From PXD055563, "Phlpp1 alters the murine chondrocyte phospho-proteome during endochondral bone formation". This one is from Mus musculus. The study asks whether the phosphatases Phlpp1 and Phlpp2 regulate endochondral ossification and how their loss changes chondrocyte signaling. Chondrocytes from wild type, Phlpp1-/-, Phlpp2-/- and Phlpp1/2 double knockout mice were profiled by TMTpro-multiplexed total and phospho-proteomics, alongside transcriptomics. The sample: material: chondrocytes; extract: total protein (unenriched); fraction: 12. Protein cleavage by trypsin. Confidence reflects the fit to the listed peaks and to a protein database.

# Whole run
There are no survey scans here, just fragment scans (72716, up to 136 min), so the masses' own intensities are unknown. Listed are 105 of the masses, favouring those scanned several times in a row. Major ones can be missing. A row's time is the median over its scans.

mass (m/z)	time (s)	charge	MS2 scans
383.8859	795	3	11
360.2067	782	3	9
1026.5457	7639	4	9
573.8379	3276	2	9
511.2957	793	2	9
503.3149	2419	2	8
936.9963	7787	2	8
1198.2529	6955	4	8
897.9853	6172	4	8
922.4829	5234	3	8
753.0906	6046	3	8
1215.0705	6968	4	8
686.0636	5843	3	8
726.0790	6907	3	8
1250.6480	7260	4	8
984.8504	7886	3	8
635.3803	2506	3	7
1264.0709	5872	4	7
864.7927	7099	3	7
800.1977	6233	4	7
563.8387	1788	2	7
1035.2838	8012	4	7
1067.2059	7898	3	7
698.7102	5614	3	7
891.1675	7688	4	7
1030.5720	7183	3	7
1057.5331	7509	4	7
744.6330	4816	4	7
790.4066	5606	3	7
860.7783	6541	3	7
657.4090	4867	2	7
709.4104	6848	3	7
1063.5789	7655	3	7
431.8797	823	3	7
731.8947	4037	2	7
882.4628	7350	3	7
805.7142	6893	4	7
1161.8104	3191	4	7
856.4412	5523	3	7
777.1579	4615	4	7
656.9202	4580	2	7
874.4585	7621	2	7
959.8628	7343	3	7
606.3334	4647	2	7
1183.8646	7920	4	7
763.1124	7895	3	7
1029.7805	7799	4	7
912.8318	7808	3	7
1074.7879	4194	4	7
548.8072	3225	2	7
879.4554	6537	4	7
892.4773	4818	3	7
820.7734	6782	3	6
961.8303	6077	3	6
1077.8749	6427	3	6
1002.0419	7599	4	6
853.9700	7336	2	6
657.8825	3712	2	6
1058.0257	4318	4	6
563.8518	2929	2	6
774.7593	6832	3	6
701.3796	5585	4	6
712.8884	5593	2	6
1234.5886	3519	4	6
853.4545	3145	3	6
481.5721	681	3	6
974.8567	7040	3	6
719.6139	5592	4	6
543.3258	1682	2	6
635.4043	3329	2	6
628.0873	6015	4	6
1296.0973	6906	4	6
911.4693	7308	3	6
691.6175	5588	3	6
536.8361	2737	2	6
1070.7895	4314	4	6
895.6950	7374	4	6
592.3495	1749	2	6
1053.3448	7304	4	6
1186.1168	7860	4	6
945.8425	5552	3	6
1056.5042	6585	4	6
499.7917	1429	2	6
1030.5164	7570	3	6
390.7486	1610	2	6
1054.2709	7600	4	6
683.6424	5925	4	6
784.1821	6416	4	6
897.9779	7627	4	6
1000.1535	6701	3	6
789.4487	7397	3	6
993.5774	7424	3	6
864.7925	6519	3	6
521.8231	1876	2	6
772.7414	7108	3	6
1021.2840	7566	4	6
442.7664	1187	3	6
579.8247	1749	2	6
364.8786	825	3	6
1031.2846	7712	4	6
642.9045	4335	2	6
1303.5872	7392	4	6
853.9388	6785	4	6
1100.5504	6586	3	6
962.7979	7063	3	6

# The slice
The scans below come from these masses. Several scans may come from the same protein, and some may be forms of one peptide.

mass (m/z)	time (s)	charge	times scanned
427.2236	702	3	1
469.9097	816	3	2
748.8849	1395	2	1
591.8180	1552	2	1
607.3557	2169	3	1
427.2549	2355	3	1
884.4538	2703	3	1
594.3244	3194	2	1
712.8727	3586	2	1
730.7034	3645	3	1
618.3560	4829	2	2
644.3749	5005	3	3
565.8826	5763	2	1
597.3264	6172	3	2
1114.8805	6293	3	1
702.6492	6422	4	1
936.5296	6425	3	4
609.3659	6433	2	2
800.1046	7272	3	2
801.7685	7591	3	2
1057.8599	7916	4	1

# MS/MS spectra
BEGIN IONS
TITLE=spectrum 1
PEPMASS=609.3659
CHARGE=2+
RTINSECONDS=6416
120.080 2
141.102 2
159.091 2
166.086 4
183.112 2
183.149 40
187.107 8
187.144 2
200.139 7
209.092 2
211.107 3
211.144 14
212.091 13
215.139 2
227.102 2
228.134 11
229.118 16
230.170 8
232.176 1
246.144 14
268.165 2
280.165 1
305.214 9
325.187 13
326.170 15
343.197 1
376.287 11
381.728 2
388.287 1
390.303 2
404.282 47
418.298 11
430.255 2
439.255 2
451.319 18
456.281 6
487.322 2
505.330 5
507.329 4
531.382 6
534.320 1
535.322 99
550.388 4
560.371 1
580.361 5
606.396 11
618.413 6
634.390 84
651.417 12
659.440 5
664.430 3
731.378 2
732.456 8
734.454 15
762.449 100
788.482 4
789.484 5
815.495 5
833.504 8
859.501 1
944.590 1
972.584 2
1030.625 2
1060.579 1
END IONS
Sequence: (+304.21)-VMVQPINL
Probability: 0.98
Ion assignments:
ion	m/z
int PI-CO	183.149
int PI	211.144
y2-H2O	228.134
y2-NH3	229.118
y2	246.144
cleaved tag	305.214
int VQP	325.187
a1	376.287
b1	404.282
y4-NH3	439.255
y4	456.281
a2	507.329
b2	535.322
a3	606.396
b3	634.390
a4	734.454
b4	762.449
b5	859.501
a6	944.590
b6	972.584

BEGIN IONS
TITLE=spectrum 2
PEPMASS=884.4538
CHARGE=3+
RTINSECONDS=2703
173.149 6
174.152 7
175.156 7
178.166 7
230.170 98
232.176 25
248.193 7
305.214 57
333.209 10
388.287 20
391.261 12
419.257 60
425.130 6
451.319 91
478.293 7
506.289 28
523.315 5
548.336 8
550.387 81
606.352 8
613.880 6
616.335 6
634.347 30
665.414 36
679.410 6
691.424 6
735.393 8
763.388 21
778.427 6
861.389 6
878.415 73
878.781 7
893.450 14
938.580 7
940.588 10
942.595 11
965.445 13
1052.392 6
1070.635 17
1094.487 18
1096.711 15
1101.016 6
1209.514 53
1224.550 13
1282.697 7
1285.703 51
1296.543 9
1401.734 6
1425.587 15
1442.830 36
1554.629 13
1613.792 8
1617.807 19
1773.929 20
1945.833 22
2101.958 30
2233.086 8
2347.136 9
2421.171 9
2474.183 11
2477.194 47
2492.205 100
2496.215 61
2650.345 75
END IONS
Sequence: (+304.21)-NSQEDSEDSEEK(+304.21)DVK(+304.21)
Probability: 0.99
Ion assignments:
ion	m/z
cleaved tag	305.214
y3++	333.209
a1	391.261
b1	419.257
y1	451.319
a2	478.293
b2	506.289
int K(+304.21)D	548.336
y2	550.387
a3	606.352
y5++	613.880
b3-H2O	616.335
b3	634.347
y3	665.414
a4	735.393
b4	763.388
int SEEK(+304.21)	778.427
b5-NH3	861.389
b5	878.415
parent-NH3+++	878.781
b6	965.445
b7	1094.487
b14++	1101.016
b8	1209.514
b9	1296.543
b10	1425.587
y7	1442.830
b11	1554.629
y10	1773.929
b13	2101.958
y14	2233.086

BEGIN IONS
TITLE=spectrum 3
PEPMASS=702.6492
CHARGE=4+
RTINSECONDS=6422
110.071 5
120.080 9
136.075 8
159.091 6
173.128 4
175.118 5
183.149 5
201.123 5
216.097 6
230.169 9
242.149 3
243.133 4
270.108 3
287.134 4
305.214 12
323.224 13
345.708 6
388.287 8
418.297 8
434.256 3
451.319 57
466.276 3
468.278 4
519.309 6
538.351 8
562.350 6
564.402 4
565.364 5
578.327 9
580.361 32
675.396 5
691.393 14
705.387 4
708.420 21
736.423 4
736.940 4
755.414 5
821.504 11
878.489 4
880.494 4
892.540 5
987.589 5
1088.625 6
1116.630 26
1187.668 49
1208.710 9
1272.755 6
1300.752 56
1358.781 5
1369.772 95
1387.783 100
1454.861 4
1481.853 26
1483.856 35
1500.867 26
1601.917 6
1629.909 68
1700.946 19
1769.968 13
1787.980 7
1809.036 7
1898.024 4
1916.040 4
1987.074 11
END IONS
Sequence: (+304.21)-RLEGQVEALSLEASQALQEK(+304.21)
Probability: 0.99
Ion assignments:
ion	m/z
int LS-CO	173.128
int LS	201.123
int SQ	216.097
int LQ	242.149
int LE	243.133
int ASQ	287.134
cleaved tag	305.214
y3-H2O++	345.708
y1	451.319
y2-H2O	562.350
y2	580.361
y3-NH3	691.393
y3	708.420
y4	821.504
y5	892.540
b6	987.589
b7	1116.630
b8	1187.668
a9	1272.755
b9	1300.752
b10-H2O	1369.772
b10	1387.783
b11	1500.867
a12	1601.917
b12	1629.909
b13	1700.946
b14-H2O	1769.968
b14	1787.980
b15-H2O	1898.024
b15	1916.040
b16	1987.074

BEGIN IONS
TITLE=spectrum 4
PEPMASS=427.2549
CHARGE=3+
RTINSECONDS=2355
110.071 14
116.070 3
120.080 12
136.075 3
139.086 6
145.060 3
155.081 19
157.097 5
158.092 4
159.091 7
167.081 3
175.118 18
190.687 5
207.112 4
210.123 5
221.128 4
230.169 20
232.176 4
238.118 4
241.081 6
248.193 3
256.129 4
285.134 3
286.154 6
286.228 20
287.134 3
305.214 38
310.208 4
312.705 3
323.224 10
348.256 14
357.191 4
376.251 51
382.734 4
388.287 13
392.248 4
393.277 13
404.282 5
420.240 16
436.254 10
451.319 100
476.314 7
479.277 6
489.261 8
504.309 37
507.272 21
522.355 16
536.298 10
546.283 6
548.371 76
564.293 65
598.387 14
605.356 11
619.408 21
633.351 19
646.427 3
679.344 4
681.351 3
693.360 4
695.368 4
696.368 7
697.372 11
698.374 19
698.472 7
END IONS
Sequence: (+304.21)-DSGPPAK(+304.21)
Probability: 0.99
Ion assignments:
ion	m/z
cleaved tag	305.214
y3++	310.208
a1	392.248
b1	420.240
y1	451.319
a2	479.277
b2-H2O	489.261
b2	507.272
y2	522.355
a3	536.298
b3-H2O	546.283
b3	564.293
y3	619.408

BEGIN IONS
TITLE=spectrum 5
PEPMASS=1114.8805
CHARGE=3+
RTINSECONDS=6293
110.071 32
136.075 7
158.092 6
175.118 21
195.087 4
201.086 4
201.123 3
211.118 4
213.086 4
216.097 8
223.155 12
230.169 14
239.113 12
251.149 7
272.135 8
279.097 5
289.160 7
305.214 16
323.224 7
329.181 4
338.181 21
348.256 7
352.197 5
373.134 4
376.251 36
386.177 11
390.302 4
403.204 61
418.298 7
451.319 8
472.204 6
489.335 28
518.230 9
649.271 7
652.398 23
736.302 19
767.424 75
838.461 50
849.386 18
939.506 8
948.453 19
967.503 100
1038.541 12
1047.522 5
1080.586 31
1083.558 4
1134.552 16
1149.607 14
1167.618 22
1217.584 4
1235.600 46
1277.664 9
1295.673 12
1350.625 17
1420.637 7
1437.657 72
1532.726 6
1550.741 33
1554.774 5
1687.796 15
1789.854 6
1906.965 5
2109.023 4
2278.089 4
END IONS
Sequence: (+304.21)-ALYDAELSQMQTHISDTSVVLSMDNNR
Probability: 0.99
Ion assignments:
ion	m/z
Imm-H	110.071
Imm-Y	136.075
y1-NH3	158.092
y1	175.118
int AE	201.086
int LS	201.123
int TH-CO	211.118
int SQ	216.097
int HI-CO	223.155
int TH	239.113
int HI	251.149
y2-NH3	272.135
int YD	279.097
y2	289.160
cleaved tag	305.214
int LSQ	329.181
int HIS	338.181
a1	348.256
int THI	352.197
b1	376.251
y3-NH3	386.177
y3	403.204
b2	489.335
y4	518.230
y5	649.271
b3	652.398
y6	736.302
b4	767.424
b5	838.461
y7	849.386
a6	939.506
y8	948.453
b6	967.503
y9	1047.522
b7	1080.586
y10	1134.552
b8-H2O	1149.607
b8	1167.618
y11-H2O	1217.584
y11	1235.600
b9-H2O	1277.664
b9	1295.673
y12	1350.625
y13-NH3	1420.637
y13	1437.657
y14-H2O	1532.726
y14	1550.741
b11	1554.774
y15	1687.796
b18-H2O	2278.089

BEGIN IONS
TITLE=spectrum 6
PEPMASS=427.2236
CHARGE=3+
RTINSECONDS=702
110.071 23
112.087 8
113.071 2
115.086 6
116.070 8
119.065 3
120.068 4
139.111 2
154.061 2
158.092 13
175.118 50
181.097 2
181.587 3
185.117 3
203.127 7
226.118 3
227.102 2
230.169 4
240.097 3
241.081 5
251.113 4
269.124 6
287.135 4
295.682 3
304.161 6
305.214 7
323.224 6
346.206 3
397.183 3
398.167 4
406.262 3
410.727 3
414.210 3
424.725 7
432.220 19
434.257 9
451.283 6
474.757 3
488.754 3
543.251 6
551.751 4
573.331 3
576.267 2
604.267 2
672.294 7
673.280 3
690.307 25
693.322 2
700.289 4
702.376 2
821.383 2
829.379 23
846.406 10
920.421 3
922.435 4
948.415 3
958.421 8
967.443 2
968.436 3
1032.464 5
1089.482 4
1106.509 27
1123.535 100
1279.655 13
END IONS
Sequence: (+304.21)-EREEQER
Probability: 0.95
Ion assignments:
ion	m/z
Imm-R-NH3	112.087
y1-NH3	158.092
y1	175.118
y2-NH3	287.135
b2++	295.682
y2	304.161
cleaved tag	305.214
a1	406.262
y3-H2O	414.210
b4++	424.725
y3	432.220
b1	434.257
b5++	488.754
y4-H2O	543.251
b2-NH3	573.331
y5-H2O	672.294
y5-NH3	673.280
y5	690.307
b3-NH3	702.376
y6-NH3	829.379
y6	846.406
parent	1279.655

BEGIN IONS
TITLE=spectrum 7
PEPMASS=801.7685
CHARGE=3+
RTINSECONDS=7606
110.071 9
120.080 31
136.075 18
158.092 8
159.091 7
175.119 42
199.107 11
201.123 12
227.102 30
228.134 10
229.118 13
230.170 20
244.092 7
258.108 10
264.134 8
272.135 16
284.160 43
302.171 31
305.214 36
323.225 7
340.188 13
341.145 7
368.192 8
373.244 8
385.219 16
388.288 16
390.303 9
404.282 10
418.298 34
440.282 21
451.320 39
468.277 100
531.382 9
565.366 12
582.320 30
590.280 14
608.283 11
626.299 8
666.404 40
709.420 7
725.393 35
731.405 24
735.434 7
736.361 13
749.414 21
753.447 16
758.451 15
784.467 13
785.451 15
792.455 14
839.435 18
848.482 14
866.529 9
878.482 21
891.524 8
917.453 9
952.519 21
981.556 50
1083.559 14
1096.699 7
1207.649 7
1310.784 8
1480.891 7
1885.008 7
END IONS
Sequence: (+304.21)-LFSTLDPELMLNPENLPR
Probability: 0.99
Ion assignments:
ion	m/z
Imm-F	120.080
y1-NH3	158.092
y1	175.119
int STL-H2O	284.160
int STL	302.171
cleaved tag	305.214
int PEL	340.188
int NPE	341.145
a1	390.303
b1	418.298
b2	565.366
y6	725.393
b4-H2O	735.434
b4	753.447
y7	839.435
b5	866.529
y8	952.519
b6	981.556
y9	1083.559
b8	1207.649

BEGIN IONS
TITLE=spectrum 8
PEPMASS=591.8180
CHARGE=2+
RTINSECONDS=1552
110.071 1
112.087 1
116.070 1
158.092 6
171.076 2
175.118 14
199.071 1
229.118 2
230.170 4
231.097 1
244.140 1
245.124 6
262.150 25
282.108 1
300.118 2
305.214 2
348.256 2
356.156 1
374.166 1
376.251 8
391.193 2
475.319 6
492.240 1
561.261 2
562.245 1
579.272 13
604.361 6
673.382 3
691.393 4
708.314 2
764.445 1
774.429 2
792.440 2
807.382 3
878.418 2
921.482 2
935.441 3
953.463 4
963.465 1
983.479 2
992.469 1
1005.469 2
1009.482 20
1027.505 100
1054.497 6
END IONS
Sequence: (+304.21)-AVESTESR
Probability: 0.99
Ion assignments:
ion	m/z
Imm-R-NH3	112.087
y1-NH3	158.092
y1	175.118
int VE	229.118
int TE	231.097
y2-H2O	244.140
y2-NH3	245.124
y2	262.150
cleaved tag	305.214
a1	348.256
y3-NH3	374.166
b1	376.251
y3	391.193
b2	475.319
y4	492.240
y5-H2O	561.261
y5-NH3	562.245
y5	579.272
b3	604.361
b4-H2O	673.382
b4	691.393
y6	708.314
a5	764.445
b5-H2O	774.429
b5	792.440
y7	807.382
b6	921.482

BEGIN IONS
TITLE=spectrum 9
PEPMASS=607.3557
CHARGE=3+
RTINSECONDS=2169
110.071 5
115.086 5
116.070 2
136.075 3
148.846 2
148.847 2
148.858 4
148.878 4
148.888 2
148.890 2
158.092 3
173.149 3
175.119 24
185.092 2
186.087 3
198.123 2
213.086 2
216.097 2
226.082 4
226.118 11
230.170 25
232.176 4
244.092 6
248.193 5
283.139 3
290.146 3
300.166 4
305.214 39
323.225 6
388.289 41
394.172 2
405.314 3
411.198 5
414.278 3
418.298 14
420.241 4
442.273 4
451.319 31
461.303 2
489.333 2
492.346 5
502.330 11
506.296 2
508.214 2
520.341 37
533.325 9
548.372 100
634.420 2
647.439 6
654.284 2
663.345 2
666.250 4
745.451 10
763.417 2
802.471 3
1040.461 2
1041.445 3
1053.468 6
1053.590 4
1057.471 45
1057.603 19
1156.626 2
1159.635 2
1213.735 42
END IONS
Sequence: K(+304.21)SPQGQNEVPK(+304.21)
Probability: 0.85
Ion assignments:
ion	m/z
int PQG	283.139
cleaved tag	305.214
a1	405.314
int PQGQ	411.198
y1	451.319
a2	492.346
b2-H2O	502.330
b2	520.341
y2	548.372
y3	647.439
int PQGQNE	654.284
b4	745.451
b5	802.471
y7-H2O	1057.603

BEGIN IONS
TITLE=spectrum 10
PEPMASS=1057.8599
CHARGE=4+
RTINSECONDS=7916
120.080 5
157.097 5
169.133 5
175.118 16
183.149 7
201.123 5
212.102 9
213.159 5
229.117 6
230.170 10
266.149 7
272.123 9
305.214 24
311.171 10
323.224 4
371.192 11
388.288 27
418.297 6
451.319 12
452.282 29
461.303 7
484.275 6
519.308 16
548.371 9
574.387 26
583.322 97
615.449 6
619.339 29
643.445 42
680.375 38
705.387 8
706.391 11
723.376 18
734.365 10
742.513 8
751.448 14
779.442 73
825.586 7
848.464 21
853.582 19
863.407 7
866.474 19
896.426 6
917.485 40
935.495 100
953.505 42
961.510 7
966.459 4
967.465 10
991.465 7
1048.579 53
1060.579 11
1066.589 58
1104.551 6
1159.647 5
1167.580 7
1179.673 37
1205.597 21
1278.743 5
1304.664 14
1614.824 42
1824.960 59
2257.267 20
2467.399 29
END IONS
Sequence: (+304.21)-FMPVSSLIVGVDLVPIK(+304.21)PLPNVVTLQEDITTER
Probability: 0.99
Ion assignments:
ion	m/z
Imm-F	120.080
int VG	157.097
y1	175.118
int SL	201.123
int PN	212.102
int IV	213.159
int DL	229.117
int GVD	272.123
cleaved tag	305.214
int PNV	311.171
int LQE	371.192
b1	452.282
int PVSSL	484.275
b2	583.322
y5	619.339
int PIK(+304.21)	643.445
b3	680.375
y6	734.365
int VPIK(+304.21)	742.513
a4	751.448
b4	779.442
b5-H2O	848.464
int PIK(+304.21)PL	853.582
y7	863.407
b5	866.474
b6-H2O	935.495
b6	953.505
y8	991.465
b7-H2O	1048.579
b7	1066.589
y9	1104.551
b8	1179.673
y10	1205.597
b9	1278.743
y11	1304.664
y14	1614.824
y16	1824.960
y17	2257.267
y19	2467.399

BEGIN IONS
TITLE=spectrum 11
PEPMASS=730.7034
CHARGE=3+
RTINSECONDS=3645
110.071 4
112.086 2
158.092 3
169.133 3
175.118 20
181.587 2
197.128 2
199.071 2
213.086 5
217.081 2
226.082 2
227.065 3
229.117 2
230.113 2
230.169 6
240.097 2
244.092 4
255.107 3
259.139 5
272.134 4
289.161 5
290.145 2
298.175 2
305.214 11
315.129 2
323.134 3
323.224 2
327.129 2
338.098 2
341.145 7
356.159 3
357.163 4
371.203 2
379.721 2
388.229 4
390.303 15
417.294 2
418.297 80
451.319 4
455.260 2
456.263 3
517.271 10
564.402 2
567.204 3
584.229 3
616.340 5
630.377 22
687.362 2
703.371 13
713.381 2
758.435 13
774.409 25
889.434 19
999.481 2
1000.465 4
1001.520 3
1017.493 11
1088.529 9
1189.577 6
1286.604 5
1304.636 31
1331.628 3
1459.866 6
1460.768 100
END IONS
Sequence: (+304.21)-LPDQQDTAQDASVEVNR
Probability: 0.99
Ion assignments:
ion	m/z
Imm-R-NH3	112.086
y1-NH3	158.092
y1	175.118
int DT-H2O	199.071
int PD	213.086
int DT	217.081
int VE	229.117
int DQ	244.092
y4++	259.139
y2-NH3	272.134
y2	289.161
cleaved tag	305.214
int AQD	315.129
int PDQ	341.145
y3-NH3	371.203
y3	388.229
a1	390.303
b1	418.297
y4	517.271
int PDQQD	584.229
y5	616.340
b3	630.377
y6	703.371
b4	758.435
y7	774.409
y8	889.434
y9-H2O	999.481
y9-NH3	1000.465
b6	1001.520
y9	1017.493
y10	1088.529
y11	1189.577
y12-H2O	1286.604

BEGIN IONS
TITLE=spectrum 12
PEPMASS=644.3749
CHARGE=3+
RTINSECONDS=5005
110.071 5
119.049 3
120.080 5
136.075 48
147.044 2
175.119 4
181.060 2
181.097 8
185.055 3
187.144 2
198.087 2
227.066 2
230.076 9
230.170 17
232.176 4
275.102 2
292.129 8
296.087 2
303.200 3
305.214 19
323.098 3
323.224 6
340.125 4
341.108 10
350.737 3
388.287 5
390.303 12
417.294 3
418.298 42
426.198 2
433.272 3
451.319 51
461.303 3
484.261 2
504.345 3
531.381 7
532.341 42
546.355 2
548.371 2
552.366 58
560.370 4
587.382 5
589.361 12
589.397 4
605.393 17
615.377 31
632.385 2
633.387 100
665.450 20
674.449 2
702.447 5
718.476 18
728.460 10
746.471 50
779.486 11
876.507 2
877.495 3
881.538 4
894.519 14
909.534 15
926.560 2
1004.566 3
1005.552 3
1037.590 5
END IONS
Sequence: (+304.21)-LNTIYQN(+0.98)NLTK(+304.21)
Probability: 0.85
Other contenders: (+304.21)-LNTIYQNN(+0.98)LTK(+304.21) (0.10)
Ion assignments, taking the likeliest candidate:
ion	m/z
Imm-Y	136.075
int N(+0.98)N	230.076
int YQ	292.129
cleaved tag	305.214
a1	390.303
b1	418.298
y1	451.319
a2	504.345
b2	532.341
y2	552.366
a3	605.393
b3-H2O	615.377
b3	633.387
y3	665.450
a4	718.476
b4-H2O	728.460
b4	746.471
y4	779.486
y5-H2O	876.507
y5-NH3	877.495
a5	881.538
y5	894.519
b5	909.534
y6-H2O	1004.566
y6-NH3	1005.552
b6	1037.590

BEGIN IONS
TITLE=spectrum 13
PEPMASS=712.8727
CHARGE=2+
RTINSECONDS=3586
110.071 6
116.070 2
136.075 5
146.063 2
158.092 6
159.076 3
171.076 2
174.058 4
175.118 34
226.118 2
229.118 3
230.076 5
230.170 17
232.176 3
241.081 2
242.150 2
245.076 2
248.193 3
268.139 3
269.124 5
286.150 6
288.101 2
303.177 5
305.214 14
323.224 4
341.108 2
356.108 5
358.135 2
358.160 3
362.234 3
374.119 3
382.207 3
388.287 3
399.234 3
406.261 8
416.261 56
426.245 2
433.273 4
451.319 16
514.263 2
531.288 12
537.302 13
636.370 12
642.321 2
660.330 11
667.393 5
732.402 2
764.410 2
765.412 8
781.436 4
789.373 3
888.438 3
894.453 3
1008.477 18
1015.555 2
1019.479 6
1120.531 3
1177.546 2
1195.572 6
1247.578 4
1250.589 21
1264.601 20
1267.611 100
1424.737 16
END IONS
Sequence: (+304.21)-TMVEEDLQR
Probability: 0.99
Ion assignments:
ion	m/z
y1-NH3	158.092
y1	175.118
y2-NH3	286.150
y2	303.177
cleaved tag	305.214
int EED-H2O	356.108
int VEE	358.160
int EED	374.119
y3-NH3	399.234
b1	406.261
y3	416.261
y4-NH3	514.263
y4	531.288
b2	537.302
b3	636.370
y5-H2O	642.321
y5	660.330
b4	765.412
y6	789.373
y7	888.438
b5	894.453
y8	1019.479
parent	1424.737

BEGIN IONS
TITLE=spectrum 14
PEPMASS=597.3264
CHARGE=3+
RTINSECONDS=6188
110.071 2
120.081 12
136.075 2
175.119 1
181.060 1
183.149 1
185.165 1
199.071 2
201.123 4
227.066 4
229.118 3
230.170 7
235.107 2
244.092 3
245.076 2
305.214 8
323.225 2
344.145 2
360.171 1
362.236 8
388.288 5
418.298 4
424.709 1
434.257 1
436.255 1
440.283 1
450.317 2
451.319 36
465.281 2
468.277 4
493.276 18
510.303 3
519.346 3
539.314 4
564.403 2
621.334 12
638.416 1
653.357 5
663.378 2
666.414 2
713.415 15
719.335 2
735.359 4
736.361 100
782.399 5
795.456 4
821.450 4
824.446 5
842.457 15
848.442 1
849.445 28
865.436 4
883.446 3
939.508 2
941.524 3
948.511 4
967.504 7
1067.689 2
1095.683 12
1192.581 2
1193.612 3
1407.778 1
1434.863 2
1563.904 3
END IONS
Sequence: (+304.21)-GMQDLVEDFK(+304.21)
Probability: 0.99
Ion assignments:
ion	m/z
Imm-F	120.081
int DL-CO	201.123
int ED-H2O	227.066
int DL	229.118
int QD	244.092
int ED	245.076
cleaved tag	305.214
int VED	344.145
b1	362.236
y1	451.319
a2	465.281
b2	493.276
b3	621.334
y3	713.415
b4-NH3	719.335
b4	736.361
a5	821.450
y4-H2O	824.446
y4	842.457
b5	849.445
y5	941.524
b6	948.511
b8	1192.581

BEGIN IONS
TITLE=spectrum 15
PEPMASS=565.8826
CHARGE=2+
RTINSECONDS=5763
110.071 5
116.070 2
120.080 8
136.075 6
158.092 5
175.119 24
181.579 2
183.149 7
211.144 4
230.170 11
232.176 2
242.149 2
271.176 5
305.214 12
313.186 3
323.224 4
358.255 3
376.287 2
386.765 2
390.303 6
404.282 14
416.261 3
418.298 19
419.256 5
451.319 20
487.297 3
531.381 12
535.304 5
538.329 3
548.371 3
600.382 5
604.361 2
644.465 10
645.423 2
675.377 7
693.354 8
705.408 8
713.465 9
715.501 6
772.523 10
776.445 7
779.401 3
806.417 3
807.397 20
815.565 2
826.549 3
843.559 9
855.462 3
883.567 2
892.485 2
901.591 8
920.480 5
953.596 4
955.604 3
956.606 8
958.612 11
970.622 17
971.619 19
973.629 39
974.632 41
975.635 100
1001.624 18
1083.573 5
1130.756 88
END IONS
Sequence: (+304.21)-LILAGALR
Probability: 0.99
Ion assignments:
ion	m/z
y1-NH3	158.092
y1	175.119
y2-NH3	271.176
cleaved tag	305.214
a1	390.303
y4	416.261
b1	418.298
y5	487.297
b2	531.381
y6	600.382
b3	644.465
y7	713.465
b4	715.501
b5	772.523
a6	815.565
b6	843.559
parent	1130.756

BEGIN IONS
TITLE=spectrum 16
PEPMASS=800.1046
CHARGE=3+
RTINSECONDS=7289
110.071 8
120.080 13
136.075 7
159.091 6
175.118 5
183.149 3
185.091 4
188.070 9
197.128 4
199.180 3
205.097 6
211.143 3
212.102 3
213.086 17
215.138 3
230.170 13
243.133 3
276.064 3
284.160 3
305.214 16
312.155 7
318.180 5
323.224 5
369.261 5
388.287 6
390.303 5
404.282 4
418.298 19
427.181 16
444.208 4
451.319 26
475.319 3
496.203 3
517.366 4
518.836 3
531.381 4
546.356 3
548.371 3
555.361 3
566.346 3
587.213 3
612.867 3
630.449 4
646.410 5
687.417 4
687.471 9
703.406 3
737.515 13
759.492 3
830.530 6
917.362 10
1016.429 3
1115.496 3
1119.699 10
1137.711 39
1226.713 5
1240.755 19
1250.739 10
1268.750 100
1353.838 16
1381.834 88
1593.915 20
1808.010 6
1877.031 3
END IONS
Sequence: (+304.21)-K(+304.21)PTTTMIPDVDC(+57.02)LLW
Probability: 0.99
Ion assignments:
ion	m/z
Imm-W	159.091
int IP-CO	183.149
int PD-CO	185.091
y1	205.097
int IP	211.143
int PD	213.086
int DC(+57.02)	276.064
cleaved tag	305.214
int PDV	312.155
y2	318.180
b1++	369.261
int PDVD	427.181
b4++	518.836
int PDVDC(+57.02)	587.213
b1	737.515
b5-H2O	1119.699
b5	1137.711
a6	1240.755
b6-H2O	1250.739
b6	1268.750
a7	1353.838
b7	1381.834
b9	1593.915
b11	1808.010

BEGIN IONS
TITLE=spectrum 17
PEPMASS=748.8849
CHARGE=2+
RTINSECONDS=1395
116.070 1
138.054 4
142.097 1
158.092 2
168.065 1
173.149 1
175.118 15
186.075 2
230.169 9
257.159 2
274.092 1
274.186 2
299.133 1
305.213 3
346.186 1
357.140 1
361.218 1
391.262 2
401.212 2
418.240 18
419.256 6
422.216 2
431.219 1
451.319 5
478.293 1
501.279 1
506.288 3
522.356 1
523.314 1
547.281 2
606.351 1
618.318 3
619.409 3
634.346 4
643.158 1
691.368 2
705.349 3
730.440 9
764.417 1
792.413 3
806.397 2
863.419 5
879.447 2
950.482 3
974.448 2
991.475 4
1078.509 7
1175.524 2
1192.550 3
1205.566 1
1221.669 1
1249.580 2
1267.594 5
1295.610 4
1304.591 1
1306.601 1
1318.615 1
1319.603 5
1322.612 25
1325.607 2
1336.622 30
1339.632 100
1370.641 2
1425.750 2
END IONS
Sequence: (+304.21)-NSQGTSAEGSVR
Probability: 0.99
Ion assignments:
ion	m/z
y1-NH3	158.092
y1	175.118
y2-NH3	257.159
y2	274.186
cleaved tag	305.213
y3	361.218
a1	391.262
y4-NH3	401.212
y4	418.240
b1	419.256
a2	478.293
b2	506.288
y5	547.281
a3	606.351
y6	618.318
b3	634.346
b4	691.368
y7	705.349
a5	764.417
b5	792.413
y8	806.397
y9	863.419
b6	879.447
b7	950.482
y10-NH3	974.448
y10	991.475
y11	1078.509
b10-H2O	1205.566

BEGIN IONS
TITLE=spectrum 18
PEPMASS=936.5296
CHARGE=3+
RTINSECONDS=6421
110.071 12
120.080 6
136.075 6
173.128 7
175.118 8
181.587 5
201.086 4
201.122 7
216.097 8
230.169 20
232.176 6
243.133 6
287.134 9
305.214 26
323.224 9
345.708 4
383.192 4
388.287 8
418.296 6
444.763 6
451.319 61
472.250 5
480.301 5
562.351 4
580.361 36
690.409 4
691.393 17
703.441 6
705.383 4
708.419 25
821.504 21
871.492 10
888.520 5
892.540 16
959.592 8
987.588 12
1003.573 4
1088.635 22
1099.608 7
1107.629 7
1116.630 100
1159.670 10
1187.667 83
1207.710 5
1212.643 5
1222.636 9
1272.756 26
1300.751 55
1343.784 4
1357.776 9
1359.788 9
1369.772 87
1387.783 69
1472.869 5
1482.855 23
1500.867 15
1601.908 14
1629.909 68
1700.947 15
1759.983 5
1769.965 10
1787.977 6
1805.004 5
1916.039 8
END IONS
The same neutral mass as scan 3, in a different charge state and at about the same time. Shared peaks include scan 3's b13, b14, b15, y1, y2, y3, y4 and y5.
Sequence: (+304.21)-RLEGQVEALSLEASQALQEK(+304.21)
Probability: 0.99
Ion assignments:
ion	m/z
int LS-CO	173.128
int EA	201.086
int LS	201.122
int SQ	216.097
int LE	243.133
int ASQ	287.134
cleaved tag	305.214
y3-H2O++	345.708
b5++	444.763
y1	451.319
y2-H2O	562.351
y2	580.361
y3-H2O	690.409
y3-NH3	691.393
b3	703.441
y3	708.419
y4	821.504
b5-NH3	871.492
b5	888.520
y5	892.540
a6	959.592
b6	987.588
y6-NH3	1003.573
a7	1088.635
b7-NH3	1099.608
y7	1107.629
b7	1116.630
a8	1159.670
b8	1187.667
a9	1272.756
b9	1300.751
a10	1359.788
b10-H2O	1369.772
b10	1387.783
a11	1472.869
b11-H2O	1482.855
b11	1500.867
a12	1601.908
b12	1629.909
b13	1700.947
a14	1759.983
b14-H2O	1769.965
b14	1787.977
b15	1916.039

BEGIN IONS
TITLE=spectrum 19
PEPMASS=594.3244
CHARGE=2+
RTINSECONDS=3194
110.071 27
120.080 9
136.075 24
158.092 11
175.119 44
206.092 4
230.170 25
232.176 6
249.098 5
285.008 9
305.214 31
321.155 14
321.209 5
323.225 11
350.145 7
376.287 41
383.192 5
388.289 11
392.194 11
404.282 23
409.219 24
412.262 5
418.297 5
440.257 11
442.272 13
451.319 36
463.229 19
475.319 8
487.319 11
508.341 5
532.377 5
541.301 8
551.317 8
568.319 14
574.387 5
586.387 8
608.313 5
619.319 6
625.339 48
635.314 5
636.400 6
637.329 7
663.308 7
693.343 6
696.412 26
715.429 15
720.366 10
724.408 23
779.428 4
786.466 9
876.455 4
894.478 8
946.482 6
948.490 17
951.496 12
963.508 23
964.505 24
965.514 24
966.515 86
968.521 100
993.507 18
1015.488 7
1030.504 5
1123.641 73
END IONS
Sequence: (+304.21)-VM(+15.99)VEAYR
Probability: 0.98
Ion assignments:
ion	m/z
Imm-Y	136.075
y1-NH3	158.092
y1	175.119
cleaved tag	305.214
y2-NH3	321.155
a1	376.287
y3-NH3	392.194
b1	404.282
y3	409.219
b2-CH4SO	487.319
b2	551.317
b3-CH4SO	586.387
y5-H2O	619.319
y5	637.329
b4-CH4SO	715.429
y6-CH4SO	720.366
b4	779.428
b5-CH4SO	786.466

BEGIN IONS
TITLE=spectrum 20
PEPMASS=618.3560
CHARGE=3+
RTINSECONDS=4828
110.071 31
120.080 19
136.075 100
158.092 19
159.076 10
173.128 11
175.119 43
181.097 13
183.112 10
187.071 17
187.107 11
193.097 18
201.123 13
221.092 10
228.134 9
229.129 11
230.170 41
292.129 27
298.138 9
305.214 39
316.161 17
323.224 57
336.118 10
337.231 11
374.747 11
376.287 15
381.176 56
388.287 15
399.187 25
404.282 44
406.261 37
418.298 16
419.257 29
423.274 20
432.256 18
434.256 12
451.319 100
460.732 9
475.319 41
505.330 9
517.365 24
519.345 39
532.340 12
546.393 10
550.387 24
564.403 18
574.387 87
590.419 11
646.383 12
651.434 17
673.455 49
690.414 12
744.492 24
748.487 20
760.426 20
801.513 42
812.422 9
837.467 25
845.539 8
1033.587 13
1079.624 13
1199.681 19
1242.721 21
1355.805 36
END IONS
Sequence: (+304.21)-NLNNC(+57.02)LQQLK(+304.21)
Probability: 0.90
Ion assignments:
ion	m/z
cleaved tag	305.214
b1	419.257
y1	451.319
b2	532.340
y2-H2O	546.393
y2	564.403
b3	646.383
b4	760.426

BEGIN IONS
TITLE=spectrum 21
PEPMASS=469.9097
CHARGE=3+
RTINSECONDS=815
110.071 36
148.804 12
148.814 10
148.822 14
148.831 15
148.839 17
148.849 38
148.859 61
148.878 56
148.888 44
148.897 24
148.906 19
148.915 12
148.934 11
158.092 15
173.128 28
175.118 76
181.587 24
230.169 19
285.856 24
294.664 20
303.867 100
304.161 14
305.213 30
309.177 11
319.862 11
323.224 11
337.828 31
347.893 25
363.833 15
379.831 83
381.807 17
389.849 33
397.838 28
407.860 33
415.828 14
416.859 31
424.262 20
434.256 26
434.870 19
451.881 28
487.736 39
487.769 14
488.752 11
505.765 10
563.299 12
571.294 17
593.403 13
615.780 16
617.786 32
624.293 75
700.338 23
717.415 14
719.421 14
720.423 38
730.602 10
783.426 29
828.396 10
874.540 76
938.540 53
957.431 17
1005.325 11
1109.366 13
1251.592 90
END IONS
Sequence: (+304.21)-EEQERQER
Probability: 0.95
Ion assignments:
ion	m/z
y1-NH3	158.092
y1	175.118
y4++	294.664
y2	304.161
cleaved tag	305.213
b1	434.256
y7++	487.736
b5++	488.752
b2	563.299
y4-NH3	571.294
y5-NH3	700.338
y6-NH3	828.396
y7-NH3	957.431

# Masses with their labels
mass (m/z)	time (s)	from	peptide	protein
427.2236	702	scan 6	(+304.21)-EREEQER	Map7d1 (or a close relative)
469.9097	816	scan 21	(+304.21)-EEQERQER	Map7d1 (or a close relative)
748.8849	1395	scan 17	(+304.21)-NSQGTSAEGSVR	Golga3
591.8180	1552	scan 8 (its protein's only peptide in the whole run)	(+304.21)-AVESTESR	Adar (rests on one peptide)
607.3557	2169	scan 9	K(+304.21)SPQGQNEVPK(+304.21)	Ftsj3
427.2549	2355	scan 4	(+304.21)-DSGPPAK(+304.21)	Nucks1
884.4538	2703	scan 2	(+304.21)-NSQEDSEDSEEK(+304.21)DVK(+304.21)	Nucks1
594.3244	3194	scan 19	(+304.21)-VM(+15.99)VEAYR	Golga3
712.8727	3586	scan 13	(+304.21)-TMVEEDLQR	Golga3
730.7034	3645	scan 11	(+304.21)-LPDQQDTAQDASVEVNR	Golga3
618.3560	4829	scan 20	(+304.21)-NLNNC(+57.02)LQQLK(+304.21)	Golga3
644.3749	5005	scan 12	(+304.21)-LNTIYQN(+0.98)NLTK(+304.21) (site uncertain)	Gsr
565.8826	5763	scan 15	(+304.21)-LILAGALR	Mtmr2
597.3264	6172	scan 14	(+304.21)-GMQDLVEDFK(+304.21)	KRT6A of Homo sapiens (or a close relative), a contaminant
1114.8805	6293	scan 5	(+304.21)-ALYDAELSQMQTHISDTSVVLSMDNNR	KRT6A of Homo sapiens (or a close relative), a contaminant
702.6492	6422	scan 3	(+304.21)-RLEGQVEALSLEASQALQEK(+304.21)	Golga3
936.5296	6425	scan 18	(+304.21)-RLEGQVEALSLEASQALQEK(+304.21)	Golga3
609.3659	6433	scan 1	(+304.21)-VMVQPINL	Snrpe
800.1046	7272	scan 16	(+304.21)-K(+304.21)PTTTMIPDVDC(+57.02)LLW	Gsr
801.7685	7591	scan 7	(+304.21)-LFSTLDPELMLNPENLPR	Golga3
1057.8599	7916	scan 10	(+304.21)-FMPVSSLIVGVDLVPIK(+304.21)PLPNVVTLQEDITTER	Ftsj3

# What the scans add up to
- Scans 2 and 4: 2 peptides of Nuclear ubiquitous casein and cyclin-dependent kinase substrate 1 (Nucks1, Q80XU3). These scans cover residues 29-35 and 53-67 of its 234 residues.
- Scans 3, 7, 11, 13, 17, 18, 19 and 20: 7 peptides of Golgin subfamily A member 3 (Golga3, P55937). These scans cover residues 37-53, 106-117, 183-200, 412-431, 660-668, 846-852 and 1422-1431 of its 1487 residues.
- Scans 5 and 14: 2 peptides of Keratin, type II cytoskeletal 6A (KRT6A, P02538, Homo sapiens), a common contaminant. These scans cover residues 241-250 and 300-326 of its 564 residues.
- Scans 6 and 21: 2 peptides of MAP7 domain-containing protein 1 (Map7d1, A2AJI0). These scans cover residues 621-627 and 707-714 of its 846 residues. Each could also come from a close relative.
- Scans 9 and 10: 2 peptides of pre-rRNA 2'-O-ribose RNA methyltransferase FTSJ3 (Ftsj3, Q9DBE9). These scans cover residues 65-97 and 575-585 of its 838 residues.
- Scans 12 and 16: 2 peptides of Glutathione reductase, mitochondrial (Gsr, P47791). These scans cover residues 132-142 and 295-309 of its 500 residues.